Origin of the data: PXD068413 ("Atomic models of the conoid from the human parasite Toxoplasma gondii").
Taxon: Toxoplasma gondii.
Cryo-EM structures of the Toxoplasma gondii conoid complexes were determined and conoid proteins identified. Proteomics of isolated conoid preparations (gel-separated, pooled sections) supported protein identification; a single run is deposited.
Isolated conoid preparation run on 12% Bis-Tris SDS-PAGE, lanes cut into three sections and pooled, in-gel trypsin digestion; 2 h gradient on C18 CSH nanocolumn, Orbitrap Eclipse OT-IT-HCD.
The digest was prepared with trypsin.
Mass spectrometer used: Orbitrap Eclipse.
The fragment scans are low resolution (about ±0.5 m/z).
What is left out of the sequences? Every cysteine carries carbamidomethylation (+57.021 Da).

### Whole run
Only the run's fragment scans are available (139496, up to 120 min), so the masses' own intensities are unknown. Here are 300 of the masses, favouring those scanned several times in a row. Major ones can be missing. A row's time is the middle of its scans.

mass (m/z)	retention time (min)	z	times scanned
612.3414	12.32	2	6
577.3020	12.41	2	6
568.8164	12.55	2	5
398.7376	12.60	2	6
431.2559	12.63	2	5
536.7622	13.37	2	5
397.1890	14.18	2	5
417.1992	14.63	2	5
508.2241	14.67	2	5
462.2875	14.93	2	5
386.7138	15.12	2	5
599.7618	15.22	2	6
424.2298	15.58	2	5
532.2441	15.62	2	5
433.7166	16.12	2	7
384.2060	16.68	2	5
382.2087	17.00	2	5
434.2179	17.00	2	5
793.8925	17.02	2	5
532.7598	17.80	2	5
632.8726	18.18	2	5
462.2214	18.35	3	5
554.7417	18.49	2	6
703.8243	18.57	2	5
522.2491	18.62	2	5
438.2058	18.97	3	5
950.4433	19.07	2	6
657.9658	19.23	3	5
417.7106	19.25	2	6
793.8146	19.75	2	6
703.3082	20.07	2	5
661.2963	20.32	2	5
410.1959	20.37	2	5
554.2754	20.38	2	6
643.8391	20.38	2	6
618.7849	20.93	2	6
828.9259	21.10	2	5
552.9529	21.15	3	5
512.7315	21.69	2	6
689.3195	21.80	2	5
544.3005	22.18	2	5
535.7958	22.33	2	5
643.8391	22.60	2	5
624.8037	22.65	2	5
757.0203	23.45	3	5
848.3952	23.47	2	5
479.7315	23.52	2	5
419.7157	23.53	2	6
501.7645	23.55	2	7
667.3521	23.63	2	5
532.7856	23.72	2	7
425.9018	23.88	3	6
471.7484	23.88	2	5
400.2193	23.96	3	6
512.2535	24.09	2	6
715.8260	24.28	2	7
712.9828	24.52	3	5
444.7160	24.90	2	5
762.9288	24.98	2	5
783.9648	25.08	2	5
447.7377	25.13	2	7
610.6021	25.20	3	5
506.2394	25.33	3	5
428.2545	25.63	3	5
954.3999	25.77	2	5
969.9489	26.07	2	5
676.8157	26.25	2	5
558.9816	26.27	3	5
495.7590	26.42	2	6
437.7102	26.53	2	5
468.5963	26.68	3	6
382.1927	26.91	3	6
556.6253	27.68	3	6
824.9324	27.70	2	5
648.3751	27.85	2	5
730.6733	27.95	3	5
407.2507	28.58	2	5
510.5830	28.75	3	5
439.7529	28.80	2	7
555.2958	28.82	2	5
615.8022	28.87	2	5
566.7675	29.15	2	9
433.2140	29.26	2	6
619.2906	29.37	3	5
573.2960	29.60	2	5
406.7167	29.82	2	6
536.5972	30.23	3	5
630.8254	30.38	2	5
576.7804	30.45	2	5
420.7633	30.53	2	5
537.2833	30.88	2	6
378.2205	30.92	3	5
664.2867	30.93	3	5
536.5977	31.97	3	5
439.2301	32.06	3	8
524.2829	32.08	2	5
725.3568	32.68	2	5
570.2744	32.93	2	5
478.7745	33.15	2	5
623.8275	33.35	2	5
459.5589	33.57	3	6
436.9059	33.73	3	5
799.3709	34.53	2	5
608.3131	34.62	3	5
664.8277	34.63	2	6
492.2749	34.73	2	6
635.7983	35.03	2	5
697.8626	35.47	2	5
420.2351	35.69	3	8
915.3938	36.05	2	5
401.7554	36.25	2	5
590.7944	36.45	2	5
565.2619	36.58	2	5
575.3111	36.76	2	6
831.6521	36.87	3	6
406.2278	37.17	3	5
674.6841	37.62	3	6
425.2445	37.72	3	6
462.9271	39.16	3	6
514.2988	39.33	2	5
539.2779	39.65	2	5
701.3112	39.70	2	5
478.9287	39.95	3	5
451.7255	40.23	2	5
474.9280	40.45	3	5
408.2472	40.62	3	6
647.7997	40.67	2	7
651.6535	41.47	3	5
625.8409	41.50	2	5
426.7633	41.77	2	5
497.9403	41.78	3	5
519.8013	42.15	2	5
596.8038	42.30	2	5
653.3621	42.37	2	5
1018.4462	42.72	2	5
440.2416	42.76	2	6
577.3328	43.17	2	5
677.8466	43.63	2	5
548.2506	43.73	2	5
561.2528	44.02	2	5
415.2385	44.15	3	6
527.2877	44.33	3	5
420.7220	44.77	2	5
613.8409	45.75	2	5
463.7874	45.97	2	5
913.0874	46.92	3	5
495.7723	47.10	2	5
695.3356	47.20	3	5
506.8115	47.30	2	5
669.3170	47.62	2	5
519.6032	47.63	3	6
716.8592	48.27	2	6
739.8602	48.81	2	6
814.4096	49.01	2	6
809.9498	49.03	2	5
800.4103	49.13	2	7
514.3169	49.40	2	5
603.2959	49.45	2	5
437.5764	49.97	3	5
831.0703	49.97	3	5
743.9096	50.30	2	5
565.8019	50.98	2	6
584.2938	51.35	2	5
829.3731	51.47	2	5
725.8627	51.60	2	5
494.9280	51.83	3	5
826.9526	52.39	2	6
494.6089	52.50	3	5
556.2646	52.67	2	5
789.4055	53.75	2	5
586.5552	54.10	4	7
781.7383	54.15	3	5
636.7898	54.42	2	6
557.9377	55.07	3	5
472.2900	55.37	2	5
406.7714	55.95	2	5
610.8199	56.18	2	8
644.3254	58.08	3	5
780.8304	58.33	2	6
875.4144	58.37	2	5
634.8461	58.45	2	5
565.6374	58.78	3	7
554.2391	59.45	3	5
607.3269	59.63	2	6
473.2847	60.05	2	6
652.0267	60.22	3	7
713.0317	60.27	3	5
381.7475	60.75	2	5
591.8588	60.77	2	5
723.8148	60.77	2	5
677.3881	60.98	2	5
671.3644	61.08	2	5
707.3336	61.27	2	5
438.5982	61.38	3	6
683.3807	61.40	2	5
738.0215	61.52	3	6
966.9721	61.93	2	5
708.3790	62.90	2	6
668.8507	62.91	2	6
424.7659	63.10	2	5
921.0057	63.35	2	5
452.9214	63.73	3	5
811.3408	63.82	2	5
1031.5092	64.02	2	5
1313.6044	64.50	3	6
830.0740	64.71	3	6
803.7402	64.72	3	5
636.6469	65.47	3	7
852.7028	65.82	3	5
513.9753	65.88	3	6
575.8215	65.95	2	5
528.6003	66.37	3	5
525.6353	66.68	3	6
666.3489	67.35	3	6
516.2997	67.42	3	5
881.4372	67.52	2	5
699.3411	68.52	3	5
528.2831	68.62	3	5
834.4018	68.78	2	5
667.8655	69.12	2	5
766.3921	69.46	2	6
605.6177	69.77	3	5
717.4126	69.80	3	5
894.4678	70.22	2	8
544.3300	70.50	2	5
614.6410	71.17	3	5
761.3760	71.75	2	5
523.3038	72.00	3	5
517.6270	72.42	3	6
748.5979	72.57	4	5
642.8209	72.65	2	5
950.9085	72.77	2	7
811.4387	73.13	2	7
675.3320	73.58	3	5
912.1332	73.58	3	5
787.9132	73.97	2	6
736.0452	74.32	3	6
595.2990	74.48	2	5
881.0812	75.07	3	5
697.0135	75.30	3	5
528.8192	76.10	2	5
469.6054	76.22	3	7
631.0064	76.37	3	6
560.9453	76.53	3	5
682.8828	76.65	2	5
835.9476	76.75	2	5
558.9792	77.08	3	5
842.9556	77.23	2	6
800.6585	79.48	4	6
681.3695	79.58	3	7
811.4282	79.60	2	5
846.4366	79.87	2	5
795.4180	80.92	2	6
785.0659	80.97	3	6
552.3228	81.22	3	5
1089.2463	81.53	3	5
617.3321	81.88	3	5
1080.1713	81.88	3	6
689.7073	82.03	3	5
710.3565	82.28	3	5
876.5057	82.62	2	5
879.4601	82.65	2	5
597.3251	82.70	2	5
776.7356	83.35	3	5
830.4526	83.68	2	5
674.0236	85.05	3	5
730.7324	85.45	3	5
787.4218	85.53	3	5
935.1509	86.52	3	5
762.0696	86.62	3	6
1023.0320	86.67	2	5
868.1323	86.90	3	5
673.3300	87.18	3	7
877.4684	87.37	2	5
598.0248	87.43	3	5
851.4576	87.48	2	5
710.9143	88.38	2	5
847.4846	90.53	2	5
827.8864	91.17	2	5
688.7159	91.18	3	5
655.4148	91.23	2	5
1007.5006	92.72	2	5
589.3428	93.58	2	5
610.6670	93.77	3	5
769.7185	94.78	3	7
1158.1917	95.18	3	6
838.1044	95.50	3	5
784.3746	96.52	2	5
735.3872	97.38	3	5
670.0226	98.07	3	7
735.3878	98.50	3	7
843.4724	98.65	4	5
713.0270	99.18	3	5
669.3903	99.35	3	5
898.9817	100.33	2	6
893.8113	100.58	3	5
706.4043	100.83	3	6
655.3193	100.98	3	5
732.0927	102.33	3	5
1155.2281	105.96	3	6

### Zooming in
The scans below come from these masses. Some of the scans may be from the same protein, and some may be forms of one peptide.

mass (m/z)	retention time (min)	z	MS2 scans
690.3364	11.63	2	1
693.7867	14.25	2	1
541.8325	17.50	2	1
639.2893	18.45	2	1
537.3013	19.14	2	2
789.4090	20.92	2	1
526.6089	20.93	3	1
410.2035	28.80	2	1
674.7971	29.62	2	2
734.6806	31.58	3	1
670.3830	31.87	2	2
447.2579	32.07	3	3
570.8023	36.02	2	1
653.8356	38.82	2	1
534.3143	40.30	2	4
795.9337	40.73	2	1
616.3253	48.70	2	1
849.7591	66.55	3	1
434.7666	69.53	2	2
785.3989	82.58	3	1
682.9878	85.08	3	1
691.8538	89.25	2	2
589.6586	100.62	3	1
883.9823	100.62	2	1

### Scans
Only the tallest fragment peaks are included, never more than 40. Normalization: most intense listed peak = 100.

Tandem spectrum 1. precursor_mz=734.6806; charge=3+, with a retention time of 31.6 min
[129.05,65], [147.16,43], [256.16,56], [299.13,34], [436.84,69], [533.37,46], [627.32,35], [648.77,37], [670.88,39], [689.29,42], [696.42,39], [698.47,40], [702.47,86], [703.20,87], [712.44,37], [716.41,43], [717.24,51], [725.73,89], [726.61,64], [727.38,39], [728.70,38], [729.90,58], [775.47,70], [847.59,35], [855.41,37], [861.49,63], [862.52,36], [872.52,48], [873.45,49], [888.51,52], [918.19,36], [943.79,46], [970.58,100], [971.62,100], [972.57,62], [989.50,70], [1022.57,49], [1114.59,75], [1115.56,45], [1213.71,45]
Suggested sequence: ASTGAGDRGDPEVQQSLDAAEK, probability 90%
From: DNA mismatch repair protein (TGME49_290640, S8G8G9)
Ions assigned: y1 147.16, y5 533.37, b8 716.41, y8 861.49, y8 iso1 862.52, b10 888.51, y18++ 943.79, y9 989.50, y20++ 1022.57, b12 1114.59, b12 iso1 1115.56, b13 1213.71

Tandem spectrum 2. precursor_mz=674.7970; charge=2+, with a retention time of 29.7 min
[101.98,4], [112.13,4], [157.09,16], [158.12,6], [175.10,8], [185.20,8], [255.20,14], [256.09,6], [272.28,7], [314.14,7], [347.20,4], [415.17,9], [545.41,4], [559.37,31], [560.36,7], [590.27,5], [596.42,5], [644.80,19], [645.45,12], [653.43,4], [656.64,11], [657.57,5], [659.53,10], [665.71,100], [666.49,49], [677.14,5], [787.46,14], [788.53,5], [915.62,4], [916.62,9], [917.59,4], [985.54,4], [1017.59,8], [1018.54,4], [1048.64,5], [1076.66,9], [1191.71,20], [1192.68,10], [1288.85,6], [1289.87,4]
Suggested sequence: DSETELDPDATR, probability 99%
From: Fatty acyl-CoA desaturase, putative (TGME49_238950, S8F4W5)
Ions assigned: y1-H2O 157.09, b2-H2O 185.20, b3-H2O 314.14, y3 347.20, b4-H2O 415.17, y5 559.37, y5 iso1 560.36, parent-H2O++ 665.71, y7 787.46, y7 iso1 788.53, y8 916.62, y8 iso1 917.59, y9 1017.59, y9 iso1 1018.54

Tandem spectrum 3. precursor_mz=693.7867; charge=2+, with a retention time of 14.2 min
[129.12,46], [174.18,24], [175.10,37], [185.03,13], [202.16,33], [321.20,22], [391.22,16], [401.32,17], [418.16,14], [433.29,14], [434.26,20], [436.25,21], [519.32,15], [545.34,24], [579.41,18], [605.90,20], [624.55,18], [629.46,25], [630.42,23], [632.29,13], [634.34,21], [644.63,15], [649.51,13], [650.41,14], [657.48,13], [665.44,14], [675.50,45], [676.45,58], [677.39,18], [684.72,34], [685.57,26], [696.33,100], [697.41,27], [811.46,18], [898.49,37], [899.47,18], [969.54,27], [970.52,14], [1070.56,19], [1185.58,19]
Suggested sequence: NSDTASDPYDSSK, probability 99%
From: Fatty acyl-CoA desaturase, putative (TGME49_238950, S8F4W5)
Ions assigned: y1-H2O 129.12, a2 174.18, b2-NH3 185.03, b2 202.16, y3 321.20, b4-NH3 401.32, b4 418.16, y4 436.25, parent-H2O++ 684.72, y6 696.33, y6 iso1 697.41, y7 811.46, y8 898.49, y8 iso1 899.47, y9 969.54, y9 iso1 970.52, y10 1070.56, y11 1185.58

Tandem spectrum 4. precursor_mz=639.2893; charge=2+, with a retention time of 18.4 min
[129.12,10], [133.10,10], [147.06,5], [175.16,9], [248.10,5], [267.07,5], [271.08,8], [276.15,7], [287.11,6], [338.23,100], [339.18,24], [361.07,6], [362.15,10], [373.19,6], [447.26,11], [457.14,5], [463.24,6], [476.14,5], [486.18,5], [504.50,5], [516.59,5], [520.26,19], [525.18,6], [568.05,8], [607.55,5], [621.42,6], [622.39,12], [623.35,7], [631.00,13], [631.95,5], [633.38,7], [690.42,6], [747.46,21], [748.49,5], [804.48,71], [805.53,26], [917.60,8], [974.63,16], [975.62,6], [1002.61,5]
Suggested sequence: SGSELGNNASGER, probability 99%
From: Trimethylguanosine synthase (TGME49_254950, S8GSU9)
Ions assigned: y1 175.16, y2-NH3 287.11, y6 633.38, y7 747.46, y7 iso1 748.49, y8 804.48, y8 iso1 805.53, b11 974.63, b11 iso1 975.62

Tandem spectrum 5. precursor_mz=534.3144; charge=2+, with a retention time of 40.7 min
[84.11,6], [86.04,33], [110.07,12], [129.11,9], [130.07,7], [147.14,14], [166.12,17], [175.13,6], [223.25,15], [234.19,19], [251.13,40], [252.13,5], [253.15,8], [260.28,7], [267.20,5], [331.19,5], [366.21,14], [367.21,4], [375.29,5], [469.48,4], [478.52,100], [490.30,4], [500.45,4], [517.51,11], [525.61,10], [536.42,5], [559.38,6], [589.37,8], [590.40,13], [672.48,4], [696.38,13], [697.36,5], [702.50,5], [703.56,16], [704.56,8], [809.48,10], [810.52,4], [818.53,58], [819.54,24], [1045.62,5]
Suggested sequence: LHLNAITASK, probability 85%
From: Sodium:neurotransmitter symporter family protein (TGME49_264870, S8GH43)
Ions assigned: Imm-H 110.07, y1-H2O 129.11, y1 147.14, a2 223.25, y2 234.19, b2 251.13, y5++ 260.28, parent-H2O++ 525.61, y6 590.40

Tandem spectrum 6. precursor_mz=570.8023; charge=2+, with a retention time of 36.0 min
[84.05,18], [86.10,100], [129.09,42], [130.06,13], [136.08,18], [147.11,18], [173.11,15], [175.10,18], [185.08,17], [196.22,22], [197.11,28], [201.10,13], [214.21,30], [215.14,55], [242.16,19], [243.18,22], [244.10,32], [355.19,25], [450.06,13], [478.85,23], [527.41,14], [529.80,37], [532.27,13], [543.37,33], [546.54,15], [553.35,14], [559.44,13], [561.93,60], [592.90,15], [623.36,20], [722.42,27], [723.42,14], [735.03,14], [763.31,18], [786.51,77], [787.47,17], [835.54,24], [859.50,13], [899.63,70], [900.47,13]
Suggested sequence: QIIYM[Oxidation]ESIK, probability 99%
From: Fatty acyl-CoA desaturase, putative (TGME49_238950, S8F4W5)
Ions assigned: Imm-L/I 86.10, y1-H2O 129.09, Imm-Y 136.08, y1 147.11, a2 214.21, b2 242.16, y2-NH3 243.18, b3 355.19, parent-H2O++ 561.93, y5 623.36, y6 786.51, y6 iso1 787.47, y7 899.63, y7 iso1 900.47

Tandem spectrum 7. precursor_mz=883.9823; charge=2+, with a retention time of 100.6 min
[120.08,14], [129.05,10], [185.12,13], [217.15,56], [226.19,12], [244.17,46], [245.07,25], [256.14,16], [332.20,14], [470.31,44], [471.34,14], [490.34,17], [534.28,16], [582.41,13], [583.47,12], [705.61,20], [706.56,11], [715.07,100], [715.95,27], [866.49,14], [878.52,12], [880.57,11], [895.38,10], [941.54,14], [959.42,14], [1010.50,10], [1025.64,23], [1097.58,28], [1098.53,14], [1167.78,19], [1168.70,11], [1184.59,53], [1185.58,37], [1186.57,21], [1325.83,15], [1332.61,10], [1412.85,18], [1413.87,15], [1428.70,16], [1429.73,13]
Suggested sequence: ALAVSSAAAFFVAAPFAR, probability 90%
From: Fatty acyl-CoA desaturase, putative (TGME49_238950, S8F4W5)
Ions assigned: Imm-F 120.08, b2 185.12, b3 256.14, y4 490.34, b7-H2O 582.41, y8 878.52, y9 1025.64, y11 1167.78, y11 iso1 1168.70, y13 1325.83, y14 1412.85, y14 iso1 1413.87

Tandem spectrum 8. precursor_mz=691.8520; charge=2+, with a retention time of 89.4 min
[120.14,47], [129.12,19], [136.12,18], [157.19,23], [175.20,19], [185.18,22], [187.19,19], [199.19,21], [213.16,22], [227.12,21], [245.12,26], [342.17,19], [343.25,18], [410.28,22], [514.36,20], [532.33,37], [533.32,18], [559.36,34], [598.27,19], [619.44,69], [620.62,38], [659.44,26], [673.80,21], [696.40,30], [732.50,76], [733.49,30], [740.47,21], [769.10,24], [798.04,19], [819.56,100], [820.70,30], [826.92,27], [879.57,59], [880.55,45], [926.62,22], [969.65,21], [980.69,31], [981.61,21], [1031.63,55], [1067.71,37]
Suggested sequence: EDASTFLSPLFR, probability 99%
From: Fatty acyl-CoA desaturase, putative (TGME49_238950, S8F4W5)
Ions assigned: Imm-F 120.14, y1-H2O 157.19, y1 175.20, b2-H2O 227.12, b2 245.12, y4-H2O 514.36, y4 532.33, y5 619.44, y6 732.50, y6 iso1 733.49, y7 879.57, y8 980.69, y8 iso1 981.61, y9 1067.71

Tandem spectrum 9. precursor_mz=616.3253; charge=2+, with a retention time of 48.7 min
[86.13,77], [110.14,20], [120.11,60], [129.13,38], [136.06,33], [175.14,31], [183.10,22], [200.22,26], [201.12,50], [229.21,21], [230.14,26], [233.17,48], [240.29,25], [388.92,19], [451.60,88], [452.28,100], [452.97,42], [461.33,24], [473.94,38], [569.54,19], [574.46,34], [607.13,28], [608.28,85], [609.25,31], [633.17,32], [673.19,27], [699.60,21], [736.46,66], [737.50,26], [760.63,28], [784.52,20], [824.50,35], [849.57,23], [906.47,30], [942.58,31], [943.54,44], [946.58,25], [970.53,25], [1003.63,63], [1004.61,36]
Suggested sequence: VEGPLQFTQGR, probability 99%
From: Iron only hydrogenase large subunit, c-terminal domain-containing protein (TGME49_242580, S8F3Q7)
Ions assigned: Imm-L/I 86.13, Imm-F 120.11, y1 175.14, a2 201.12, b2 229.21, y4 461.33, y8++ 473.94, y5 608.28, y5 iso1 609.25, y6 736.46, y6 iso1 737.50, y7 849.57, y8 946.58, y9 1003.63, y9 iso1 1004.61

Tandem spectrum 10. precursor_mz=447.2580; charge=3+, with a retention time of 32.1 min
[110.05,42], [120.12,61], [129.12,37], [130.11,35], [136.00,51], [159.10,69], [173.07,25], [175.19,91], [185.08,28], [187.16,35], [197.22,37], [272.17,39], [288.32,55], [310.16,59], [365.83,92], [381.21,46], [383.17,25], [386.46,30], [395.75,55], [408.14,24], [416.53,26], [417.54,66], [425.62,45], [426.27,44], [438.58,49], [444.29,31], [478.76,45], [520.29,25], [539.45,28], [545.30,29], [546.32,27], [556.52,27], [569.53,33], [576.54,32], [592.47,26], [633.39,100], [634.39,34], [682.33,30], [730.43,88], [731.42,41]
Suggested sequence: KTPVLAPSEELR, probability 99%
From: Fatty acyl-CoA desaturase, putative (TGME49_238950, S8F4W5)
Ions assigned: y1 175.19, y2 288.32, y6++ 365.83, b4 426.27, b5 539.45, y4 546.32, b6-H2O 592.47, y5 633.39, y5 iso1 634.39, y6 730.43, y6 iso1 731.42

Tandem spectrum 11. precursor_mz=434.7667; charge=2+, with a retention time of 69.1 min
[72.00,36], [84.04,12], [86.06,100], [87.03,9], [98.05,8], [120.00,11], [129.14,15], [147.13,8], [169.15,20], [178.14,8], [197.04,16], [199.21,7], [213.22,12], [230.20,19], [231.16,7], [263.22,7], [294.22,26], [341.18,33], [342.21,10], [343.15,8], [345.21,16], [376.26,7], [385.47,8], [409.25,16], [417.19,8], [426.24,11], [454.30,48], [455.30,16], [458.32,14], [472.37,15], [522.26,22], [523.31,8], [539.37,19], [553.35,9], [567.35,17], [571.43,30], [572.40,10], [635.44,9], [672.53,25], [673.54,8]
Suggested sequence: APELLLGR, probability 65%
Ions assigned: Imm-L/I 86.06, b2 169.15, y3 345.21, y4 458.32, y5 571.43, y5 iso1 572.40

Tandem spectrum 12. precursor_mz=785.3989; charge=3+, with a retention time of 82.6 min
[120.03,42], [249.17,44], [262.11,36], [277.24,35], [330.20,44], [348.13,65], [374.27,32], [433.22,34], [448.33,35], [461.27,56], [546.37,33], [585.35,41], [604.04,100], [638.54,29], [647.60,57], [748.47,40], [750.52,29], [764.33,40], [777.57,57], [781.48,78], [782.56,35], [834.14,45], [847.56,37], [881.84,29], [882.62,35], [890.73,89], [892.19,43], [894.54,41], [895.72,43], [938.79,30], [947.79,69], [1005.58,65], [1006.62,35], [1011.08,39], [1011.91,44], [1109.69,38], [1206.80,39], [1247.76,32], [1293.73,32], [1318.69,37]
Suggested sequence: ISM[Oxidation]LILNSFANQGSIYHWSR as its M+1 isotope, probability 99%
From: Fatty acyl-CoA desaturase, putative (TGME49_238950, S8F4W5)
Ions assigned: Imm-F 120.03, y2 262.11, b3-H2O 330.20, b3 348.13, y3 448.33, b4 461.27, y4 585.35, y5 748.47, y14++ 834.14, y15-H2O++ or y15-NH3++ 881.84, y15++ 890.73, y16-NH3++ 938.79, y8 1005.58, y8 iso1 1006.62, y10 1247.76, y11 1318.69

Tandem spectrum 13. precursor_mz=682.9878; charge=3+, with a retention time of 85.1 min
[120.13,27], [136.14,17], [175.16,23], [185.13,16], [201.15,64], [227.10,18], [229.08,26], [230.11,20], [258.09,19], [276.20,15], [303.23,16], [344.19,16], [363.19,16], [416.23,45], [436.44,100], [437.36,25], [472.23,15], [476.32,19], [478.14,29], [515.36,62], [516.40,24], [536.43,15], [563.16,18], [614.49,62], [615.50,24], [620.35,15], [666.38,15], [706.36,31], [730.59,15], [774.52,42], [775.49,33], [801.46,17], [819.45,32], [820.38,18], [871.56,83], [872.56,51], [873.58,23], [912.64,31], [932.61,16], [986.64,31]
Suggested sequence: DIDCSDLLEDPCVVIQR, probability 99%
From: Fatty acyl-CoA desaturase, putative (TGME49_238950, S8F4W5)
Ions assigned: y1 175.16, a2 201.15, b2 229.08, y2 303.23, b3 344.19, y3 416.23, y7++ 436.44, y4 515.36, y4 iso1 516.40, y5 614.49, y5 iso1 615.50, b6 706.36, y6 774.52, b7-H2O 801.46, b7 819.45, b7 iso1 820.38, y7 871.56, y7 iso1 872.56, b8 932.61, y8 986.64

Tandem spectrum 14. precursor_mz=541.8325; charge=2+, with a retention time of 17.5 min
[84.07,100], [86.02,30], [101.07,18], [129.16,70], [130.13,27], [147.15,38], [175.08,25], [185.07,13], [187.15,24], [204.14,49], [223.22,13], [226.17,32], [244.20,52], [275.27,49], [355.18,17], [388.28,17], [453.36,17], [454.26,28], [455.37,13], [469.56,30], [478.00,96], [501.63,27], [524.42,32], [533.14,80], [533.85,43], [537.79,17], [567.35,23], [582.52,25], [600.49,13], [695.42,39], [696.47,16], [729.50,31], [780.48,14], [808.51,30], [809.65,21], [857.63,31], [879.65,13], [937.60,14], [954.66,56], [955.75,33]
Suggested sequence: KPQEVLIAGK, probability 99%
From: Fatty acyl-CoA desaturase, putative (TGME49_238950, S8F4W5)
Ions assigned: Imm-L/I 86.02, a1 101.07, y1-H2O 129.16, y1 147.15, y2-NH3 187.15, y2 204.14, b2 226.17, y3 275.27, y4 388.28, y9++ 478.00, parent-H2O++ 533.14, y6 600.49, b6 695.42, b6 iso1 696.47, y7 729.50, b7 808.51, y8 857.63, b8 879.65, y9-NH3 937.60, y9 954.66, y9 iso1 955.75

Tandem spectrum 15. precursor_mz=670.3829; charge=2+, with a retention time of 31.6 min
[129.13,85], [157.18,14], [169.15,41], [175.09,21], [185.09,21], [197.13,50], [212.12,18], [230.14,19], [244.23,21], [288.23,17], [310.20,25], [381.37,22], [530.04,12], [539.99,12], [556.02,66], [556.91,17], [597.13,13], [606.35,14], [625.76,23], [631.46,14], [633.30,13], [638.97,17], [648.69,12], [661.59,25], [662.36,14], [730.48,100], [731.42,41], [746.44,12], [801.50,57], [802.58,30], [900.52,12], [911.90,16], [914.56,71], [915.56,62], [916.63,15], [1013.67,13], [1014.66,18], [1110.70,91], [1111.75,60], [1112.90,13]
Same neutral mass as scan 10, at another charge and at about the same time. Recurring here: that scan's y1, y2, y5 and y6.
Suggested sequence: KTPVLAPSEELR, probability 99%
From: Fatty acyl-CoA desaturase, putative (TGME49_238950, S8F4W5)
Ions assigned: y1-H2O 157.18, y1 175.09, b2-H2O 212.12, b2 230.14, y2 288.23, b3-NH3 310.20, y10++ 556.02, y11++ 606.35, y5 633.30, parent-H2O++ 661.59, y6 730.48, y6 iso1 731.42, y7 801.50, y7 iso1 802.58, y8 914.56, y9 1013.67, y10 1110.70, y10 iso1 1111.75

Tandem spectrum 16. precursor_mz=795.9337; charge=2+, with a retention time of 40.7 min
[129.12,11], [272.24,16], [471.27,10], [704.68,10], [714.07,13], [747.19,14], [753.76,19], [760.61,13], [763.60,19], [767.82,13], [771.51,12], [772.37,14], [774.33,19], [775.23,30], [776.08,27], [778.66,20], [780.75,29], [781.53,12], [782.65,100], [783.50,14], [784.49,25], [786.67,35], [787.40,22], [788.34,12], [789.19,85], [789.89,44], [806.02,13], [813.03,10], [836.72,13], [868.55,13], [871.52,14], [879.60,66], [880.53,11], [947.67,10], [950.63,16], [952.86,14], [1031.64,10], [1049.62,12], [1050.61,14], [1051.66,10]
Suggested sequence: AAAVSAAVAPPSPSAAPR, probability 90%
From: Sodium:neurotransmitter symporter family protein (TGME49_264870, S8GH43)
Ions assigned: y2 272.24, b6 471.27, y17++ 760.61, y8 782.65, y8 iso1 783.50, parent-H2O++ 786.67, y9 879.60, y9 iso1 880.53, y10 950.63, y11-H2O 1031.64, y11 1049.62

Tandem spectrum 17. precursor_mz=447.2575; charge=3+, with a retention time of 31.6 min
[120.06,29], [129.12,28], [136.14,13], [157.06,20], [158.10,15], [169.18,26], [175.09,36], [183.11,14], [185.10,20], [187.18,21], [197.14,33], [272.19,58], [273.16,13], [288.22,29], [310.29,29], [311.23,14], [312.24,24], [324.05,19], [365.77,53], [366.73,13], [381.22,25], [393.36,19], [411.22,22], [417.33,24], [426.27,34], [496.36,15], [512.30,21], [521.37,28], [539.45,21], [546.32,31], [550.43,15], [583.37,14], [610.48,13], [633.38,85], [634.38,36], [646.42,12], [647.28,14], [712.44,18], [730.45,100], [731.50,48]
Same neutral mass as scan 15, in a different charge state and at about the same time. Shared peaks include scan 15's y1, y2, y5 and y6.
Suggested sequence: KTPVLAPSEELR, probability 99%
From: Fatty acyl-CoA desaturase, putative (TGME49_238950, S8F4W5)
Ions assigned: y1 175.09, y2 288.22, y6++ 365.77, y3 417.33, b4 426.27, b5-H2O 521.37, b5 539.45, y4 546.32, b11++ 583.37, b6 610.48, y5 633.38, y5 iso1 634.38, y6-H2O 712.44, y6 730.45, y6 iso1 731.50

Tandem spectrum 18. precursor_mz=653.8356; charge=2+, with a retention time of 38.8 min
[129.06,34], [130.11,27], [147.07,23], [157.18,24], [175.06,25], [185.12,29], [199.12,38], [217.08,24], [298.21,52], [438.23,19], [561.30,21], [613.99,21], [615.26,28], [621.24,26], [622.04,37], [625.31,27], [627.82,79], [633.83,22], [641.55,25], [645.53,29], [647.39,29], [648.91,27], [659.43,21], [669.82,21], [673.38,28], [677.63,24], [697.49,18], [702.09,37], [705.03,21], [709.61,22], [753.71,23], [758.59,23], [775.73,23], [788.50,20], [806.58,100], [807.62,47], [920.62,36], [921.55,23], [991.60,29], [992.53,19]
Suggested sequence: ESVANPSFSAAVK, probability 99%
From: Iron only hydrogenase large subunit, c-terminal domain-containing protein (TGME49_242580, S8F3Q7)
Ions assigned: y1-H2O 129.06, y1 147.07, b2-H2O 199.12, b2 217.08, b3-H2O 298.21, y6 622.04, y7 709.61, y8-H2O 788.50, y8 806.58, y8 iso1 807.62, y9 920.62, y9 iso1 921.55, y10 991.60, y10 iso1 992.53

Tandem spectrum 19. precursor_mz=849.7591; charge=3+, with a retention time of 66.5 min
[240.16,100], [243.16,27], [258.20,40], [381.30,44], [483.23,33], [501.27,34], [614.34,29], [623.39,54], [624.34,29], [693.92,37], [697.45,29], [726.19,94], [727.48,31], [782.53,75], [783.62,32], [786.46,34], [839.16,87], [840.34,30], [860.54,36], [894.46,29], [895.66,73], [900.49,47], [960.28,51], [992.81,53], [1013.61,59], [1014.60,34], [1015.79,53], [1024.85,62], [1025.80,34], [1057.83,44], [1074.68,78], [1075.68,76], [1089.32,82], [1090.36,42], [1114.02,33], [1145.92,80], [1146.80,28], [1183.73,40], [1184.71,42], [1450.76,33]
Suggested sequence: ASVLEEELLLGQDQKGNENVSM[Oxidation]K, probability 99%
From: Fatty acyl-CoA desaturase, putative (TGME49_238950, S8F4W5)
Ions assigned: b3-H2O 240.16, b3 258.20, y3 381.30, y12++ 697.45, y13++ 726.19, y14++ 782.53, y15++ 839.16, y8 894.46, y16++ 895.66, y17++ 960.28, y18++ 1024.85, y19++ 1089.32, y20++ 1145.92, y13 1450.76

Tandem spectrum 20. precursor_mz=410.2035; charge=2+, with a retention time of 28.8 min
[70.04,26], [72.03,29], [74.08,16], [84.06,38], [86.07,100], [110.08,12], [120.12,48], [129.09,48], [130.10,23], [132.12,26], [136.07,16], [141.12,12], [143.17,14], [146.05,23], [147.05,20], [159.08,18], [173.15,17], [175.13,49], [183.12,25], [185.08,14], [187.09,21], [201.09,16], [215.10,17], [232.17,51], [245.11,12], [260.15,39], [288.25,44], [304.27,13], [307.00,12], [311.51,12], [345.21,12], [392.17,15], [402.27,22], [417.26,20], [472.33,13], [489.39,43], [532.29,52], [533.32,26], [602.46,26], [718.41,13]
Suggested sequence: no peptide assigned

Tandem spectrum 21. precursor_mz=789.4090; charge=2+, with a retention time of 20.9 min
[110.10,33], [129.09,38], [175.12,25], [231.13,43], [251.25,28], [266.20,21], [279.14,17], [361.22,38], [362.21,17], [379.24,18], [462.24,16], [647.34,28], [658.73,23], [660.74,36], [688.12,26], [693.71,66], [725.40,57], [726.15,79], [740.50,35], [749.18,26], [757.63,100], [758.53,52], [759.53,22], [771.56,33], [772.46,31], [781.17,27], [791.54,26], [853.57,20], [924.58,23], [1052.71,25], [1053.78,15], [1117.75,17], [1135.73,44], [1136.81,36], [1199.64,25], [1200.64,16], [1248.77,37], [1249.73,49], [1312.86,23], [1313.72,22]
Suggested sequence: KHLM[Oxidation]QALTYDVSR, probability 99%
From: Fatty acyl-CoA desaturase, putative (TGME49_238950, S8F4W5)
Ions assigned: Imm-H 110.10, y1 175.12, b2 266.20, y3 361.22, b3 379.24, b6 725.40, y6 740.50, y7 853.57, y8 924.58, y9 1052.71, y9 iso1 1053.78, y10 1199.64, y11 1312.86, y11 iso1 1313.72

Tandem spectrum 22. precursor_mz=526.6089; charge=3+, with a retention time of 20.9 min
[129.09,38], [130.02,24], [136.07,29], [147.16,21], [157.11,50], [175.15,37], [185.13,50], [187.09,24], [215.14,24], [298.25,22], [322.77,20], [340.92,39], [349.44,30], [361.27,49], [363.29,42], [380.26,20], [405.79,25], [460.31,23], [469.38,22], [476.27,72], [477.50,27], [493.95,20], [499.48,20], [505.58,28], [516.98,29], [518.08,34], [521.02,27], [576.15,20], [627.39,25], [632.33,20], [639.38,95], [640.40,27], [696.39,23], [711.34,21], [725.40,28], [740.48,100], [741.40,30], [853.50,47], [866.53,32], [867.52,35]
The same neutral mass as scan 21, at another charge and at about the same time. The peaks in common include that scan's y1, y3, y6 and y7.
Suggested sequence: KHLM[Oxidation]QALTYDVSR, probability 99%
From: Fatty acyl-CoA desaturase, putative (TGME49_238950, S8F4W5)
Ions assigned: Imm-Y 136.07, y1-H2O 157.11, y1 175.15, y3 361.27, b6++ 363.29, y4 476.27, parent-H2O+++ 521.02, y5 639.38, y5 iso1 640.40, b6 or y12++ 725.40, y6 740.48, y6 iso1 741.40, y7 853.50

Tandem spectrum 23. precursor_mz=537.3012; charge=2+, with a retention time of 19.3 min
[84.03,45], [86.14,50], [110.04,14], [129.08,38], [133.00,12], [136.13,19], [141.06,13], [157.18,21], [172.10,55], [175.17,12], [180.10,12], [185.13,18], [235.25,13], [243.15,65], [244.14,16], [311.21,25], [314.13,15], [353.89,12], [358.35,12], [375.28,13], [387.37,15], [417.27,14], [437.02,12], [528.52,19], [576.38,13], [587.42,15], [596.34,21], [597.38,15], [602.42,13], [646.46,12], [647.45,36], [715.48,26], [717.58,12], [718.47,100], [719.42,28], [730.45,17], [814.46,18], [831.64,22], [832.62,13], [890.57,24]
Suggested sequence: GNAIAASTAVAK, probability 90%
From: Iron only hydrogenase large subunit, c-terminal domain-containing protein (TGME49_242580, S8F3Q7)
Ions assigned: Imm-L/I 86.14, y1-H2O 129.08, b2 172.10, b3 243.15, parent-H2O++ 528.52, y6 576.38, y7 647.45, y8 718.47, y8 iso1 719.42, y9 831.64, y9 iso1 832.62

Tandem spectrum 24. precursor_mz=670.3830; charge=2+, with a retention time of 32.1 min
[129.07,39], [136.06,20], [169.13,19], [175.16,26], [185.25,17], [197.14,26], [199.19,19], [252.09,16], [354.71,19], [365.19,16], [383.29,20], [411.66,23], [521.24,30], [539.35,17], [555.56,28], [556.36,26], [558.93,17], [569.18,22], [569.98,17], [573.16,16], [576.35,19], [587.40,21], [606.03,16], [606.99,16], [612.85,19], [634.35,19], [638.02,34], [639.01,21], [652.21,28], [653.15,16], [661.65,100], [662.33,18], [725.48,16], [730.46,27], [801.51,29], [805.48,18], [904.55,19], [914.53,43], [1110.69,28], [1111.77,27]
Same precursor as scan 15. The peaks in common include that scan's y1, y6, y7, y8 and y10.
Suggested sequence: KTPVLAPSEELR, probability 99%
From: Fatty acyl-CoA desaturase, putative (TGME49_238950, S8F4W5)
Ions assigned: y1 175.16, b5 539.35, parent-H2O++ 661.65, y6 730.46, y7 801.51, y8 914.53, y10 1110.69

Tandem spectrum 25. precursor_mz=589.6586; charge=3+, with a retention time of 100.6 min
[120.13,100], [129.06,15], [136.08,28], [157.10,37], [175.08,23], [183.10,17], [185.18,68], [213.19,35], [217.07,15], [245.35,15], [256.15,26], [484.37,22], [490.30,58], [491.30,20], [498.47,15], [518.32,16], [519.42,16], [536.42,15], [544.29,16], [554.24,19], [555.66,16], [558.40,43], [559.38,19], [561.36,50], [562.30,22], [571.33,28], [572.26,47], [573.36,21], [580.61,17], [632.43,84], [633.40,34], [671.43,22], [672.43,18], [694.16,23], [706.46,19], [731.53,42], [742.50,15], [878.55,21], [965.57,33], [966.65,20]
Same neutral mass as scan 7, in a different charge state and at about the same time. Shared peaks include scan 7's b2, b3, y4 and y8.
Suggested sequence: ALAVSSAAAFFVAAPFAR, probability 99%
From: Fatty acyl-CoA desaturase, putative (TGME49_238950, S8F4W5)
Ions assigned: Imm-F 120.13, a2 or y1-H2O 157.10, y1 175.08, b2 185.18, b3 256.15, y4 490.30, y4 iso1 491.30, y5-NH3 544.29, y5 561.36, y5 iso1 562.30, y6 632.43, y6 iso1 633.40, b8 671.43, y7 731.53, b9 742.50, y8 878.55

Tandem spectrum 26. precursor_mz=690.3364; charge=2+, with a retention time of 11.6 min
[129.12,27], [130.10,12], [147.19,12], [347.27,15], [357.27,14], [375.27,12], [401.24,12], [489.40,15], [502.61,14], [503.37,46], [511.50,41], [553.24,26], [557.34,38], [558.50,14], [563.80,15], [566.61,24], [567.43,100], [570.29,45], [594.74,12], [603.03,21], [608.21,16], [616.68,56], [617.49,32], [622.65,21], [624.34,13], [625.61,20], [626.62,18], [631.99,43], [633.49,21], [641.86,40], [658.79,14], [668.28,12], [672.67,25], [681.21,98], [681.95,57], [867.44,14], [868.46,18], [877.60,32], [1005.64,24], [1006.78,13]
Suggested sequence: ASSEKGEVSSAAEK, probability 90%
From: Fatty acyl-CoA desaturase, putative (TGME49_238950, S8F4W5)
Ions assigned: y1-H2O 129.12, y1 147.19, y3 347.27, b4-H2O 357.27, b4 375.27, y4-NH3 401.24, b5 503.37, parent-H2O++ 681.21, y9 877.60, y10 1005.64, y10 iso1 1006.78

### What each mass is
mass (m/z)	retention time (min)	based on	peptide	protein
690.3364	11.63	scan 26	ASSEKGEVSSAAEK	Fatty acyl-CoA desaturase, putative (S8F4W5)
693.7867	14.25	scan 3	NSDTASDPYDSSK	Fatty acyl-CoA desaturase, putative (S8F4W5)
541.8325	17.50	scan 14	KPQEVLIAGK	Fatty acyl-CoA desaturase, putative (S8F4W5)
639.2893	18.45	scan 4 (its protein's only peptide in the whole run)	SGSELGNNASGER	Trimethylguanosine synthase (S8GSU9) (rests on one peptide)
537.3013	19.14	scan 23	GNAIAASTAVAK	Iron only hydrogenase large subunit, c-terminal domain-containing protein (S8F3Q7)
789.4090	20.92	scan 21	KHLM[Oxidation]QALTYDVSR	Fatty acyl-CoA desaturase, putative (S8F4W5)
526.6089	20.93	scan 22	KHLM[Oxidation]QALTYDVSR	Fatty acyl-CoA desaturase, putative (S8F4W5)
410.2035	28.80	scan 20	unknown	-
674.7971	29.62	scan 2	DSETELDPDATR	Fatty acyl-CoA desaturase, putative (S8F4W5)
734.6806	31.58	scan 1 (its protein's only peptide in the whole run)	ASTGAGDRGDPEVQQSLDAAEK	DNA mismatch repair protein (S8G8G9) (rests on one peptide)
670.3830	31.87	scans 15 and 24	KTPVLAPSEELR	Fatty acyl-CoA desaturase, putative (S8F4W5)
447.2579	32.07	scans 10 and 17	KTPVLAPSEELR	Fatty acyl-CoA desaturase, putative (S8F4W5)
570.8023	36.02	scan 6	QIIYM[Oxidation]ESIK	Fatty acyl-CoA desaturase, putative (S8F4W5)
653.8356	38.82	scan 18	ESVANPSFSAAVK	Iron only hydrogenase large subunit, c-terminal domain-containing protein (S8F3Q7)
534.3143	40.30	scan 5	LHLNAITASK	Sodium:neurotransmitter symporter family protein (S8GH43)
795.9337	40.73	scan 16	AAAVSAAVAPPSPSAAPR	Sodium:neurotransmitter symporter family protein (S8GH43)
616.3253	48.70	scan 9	VEGPLQFTQGR	Iron only hydrogenase large subunit, c-terminal domain-containing protein (S8F3Q7)
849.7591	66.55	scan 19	ASVLEEELLLGQDQKGNENVSM[Oxidation]K	Fatty acyl-CoA desaturase, putative (S8F4W5)
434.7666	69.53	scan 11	APELLLGR (uncertain)	-
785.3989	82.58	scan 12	ISM[Oxidation]LILNSFANQGSIYHWSR as its M+1 isotope	Fatty acyl-CoA desaturase, putative (S8F4W5)
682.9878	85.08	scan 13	DIDCSDLLEDPCVVIQR	Fatty acyl-CoA desaturase, putative (S8F4W5)
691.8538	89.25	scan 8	EDASTFLSPLFR	Fatty acyl-CoA desaturase, putative (S8F4W5)
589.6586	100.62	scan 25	ALAVSSAAAFFVAAPFAR	Fatty acyl-CoA desaturase, putative (S8F4W5)
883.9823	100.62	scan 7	ALAVSSAAAFFVAAPFAR	Fatty acyl-CoA desaturase, putative (S8F4W5)

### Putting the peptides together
- Scans 2, 3, 6, 7, 8, 10, 12, 13, 14, 15, 17, 19, 21, 22, 24, 25 and 26: 12 peptides of Fatty acyl-CoA desaturase, putative (TGME49_238950, S8F4W5). These scans cover residues 127-138, 219-236, 276-289, 436-455, 463-475, 489-515, 671-679, 941-953, 976-1010 and 1018-1029 of its 1042 residues.
- Scans 5 and 16: 2 peptides of Sodium:neurotransmitter symporter family protein (TGME49_264870, S8GH43). These scans cover residues 68-85 and 899-908 of its 1037 residues.
- Scans 9, 18 and 23: 3 peptides of Iron only hydrogenase large subunit, c-terminal domain-containing protein (TGME49_242580, S8F3Q7). These scans cover residues 6-18, 155-166 and 666-676 of its 981 residues.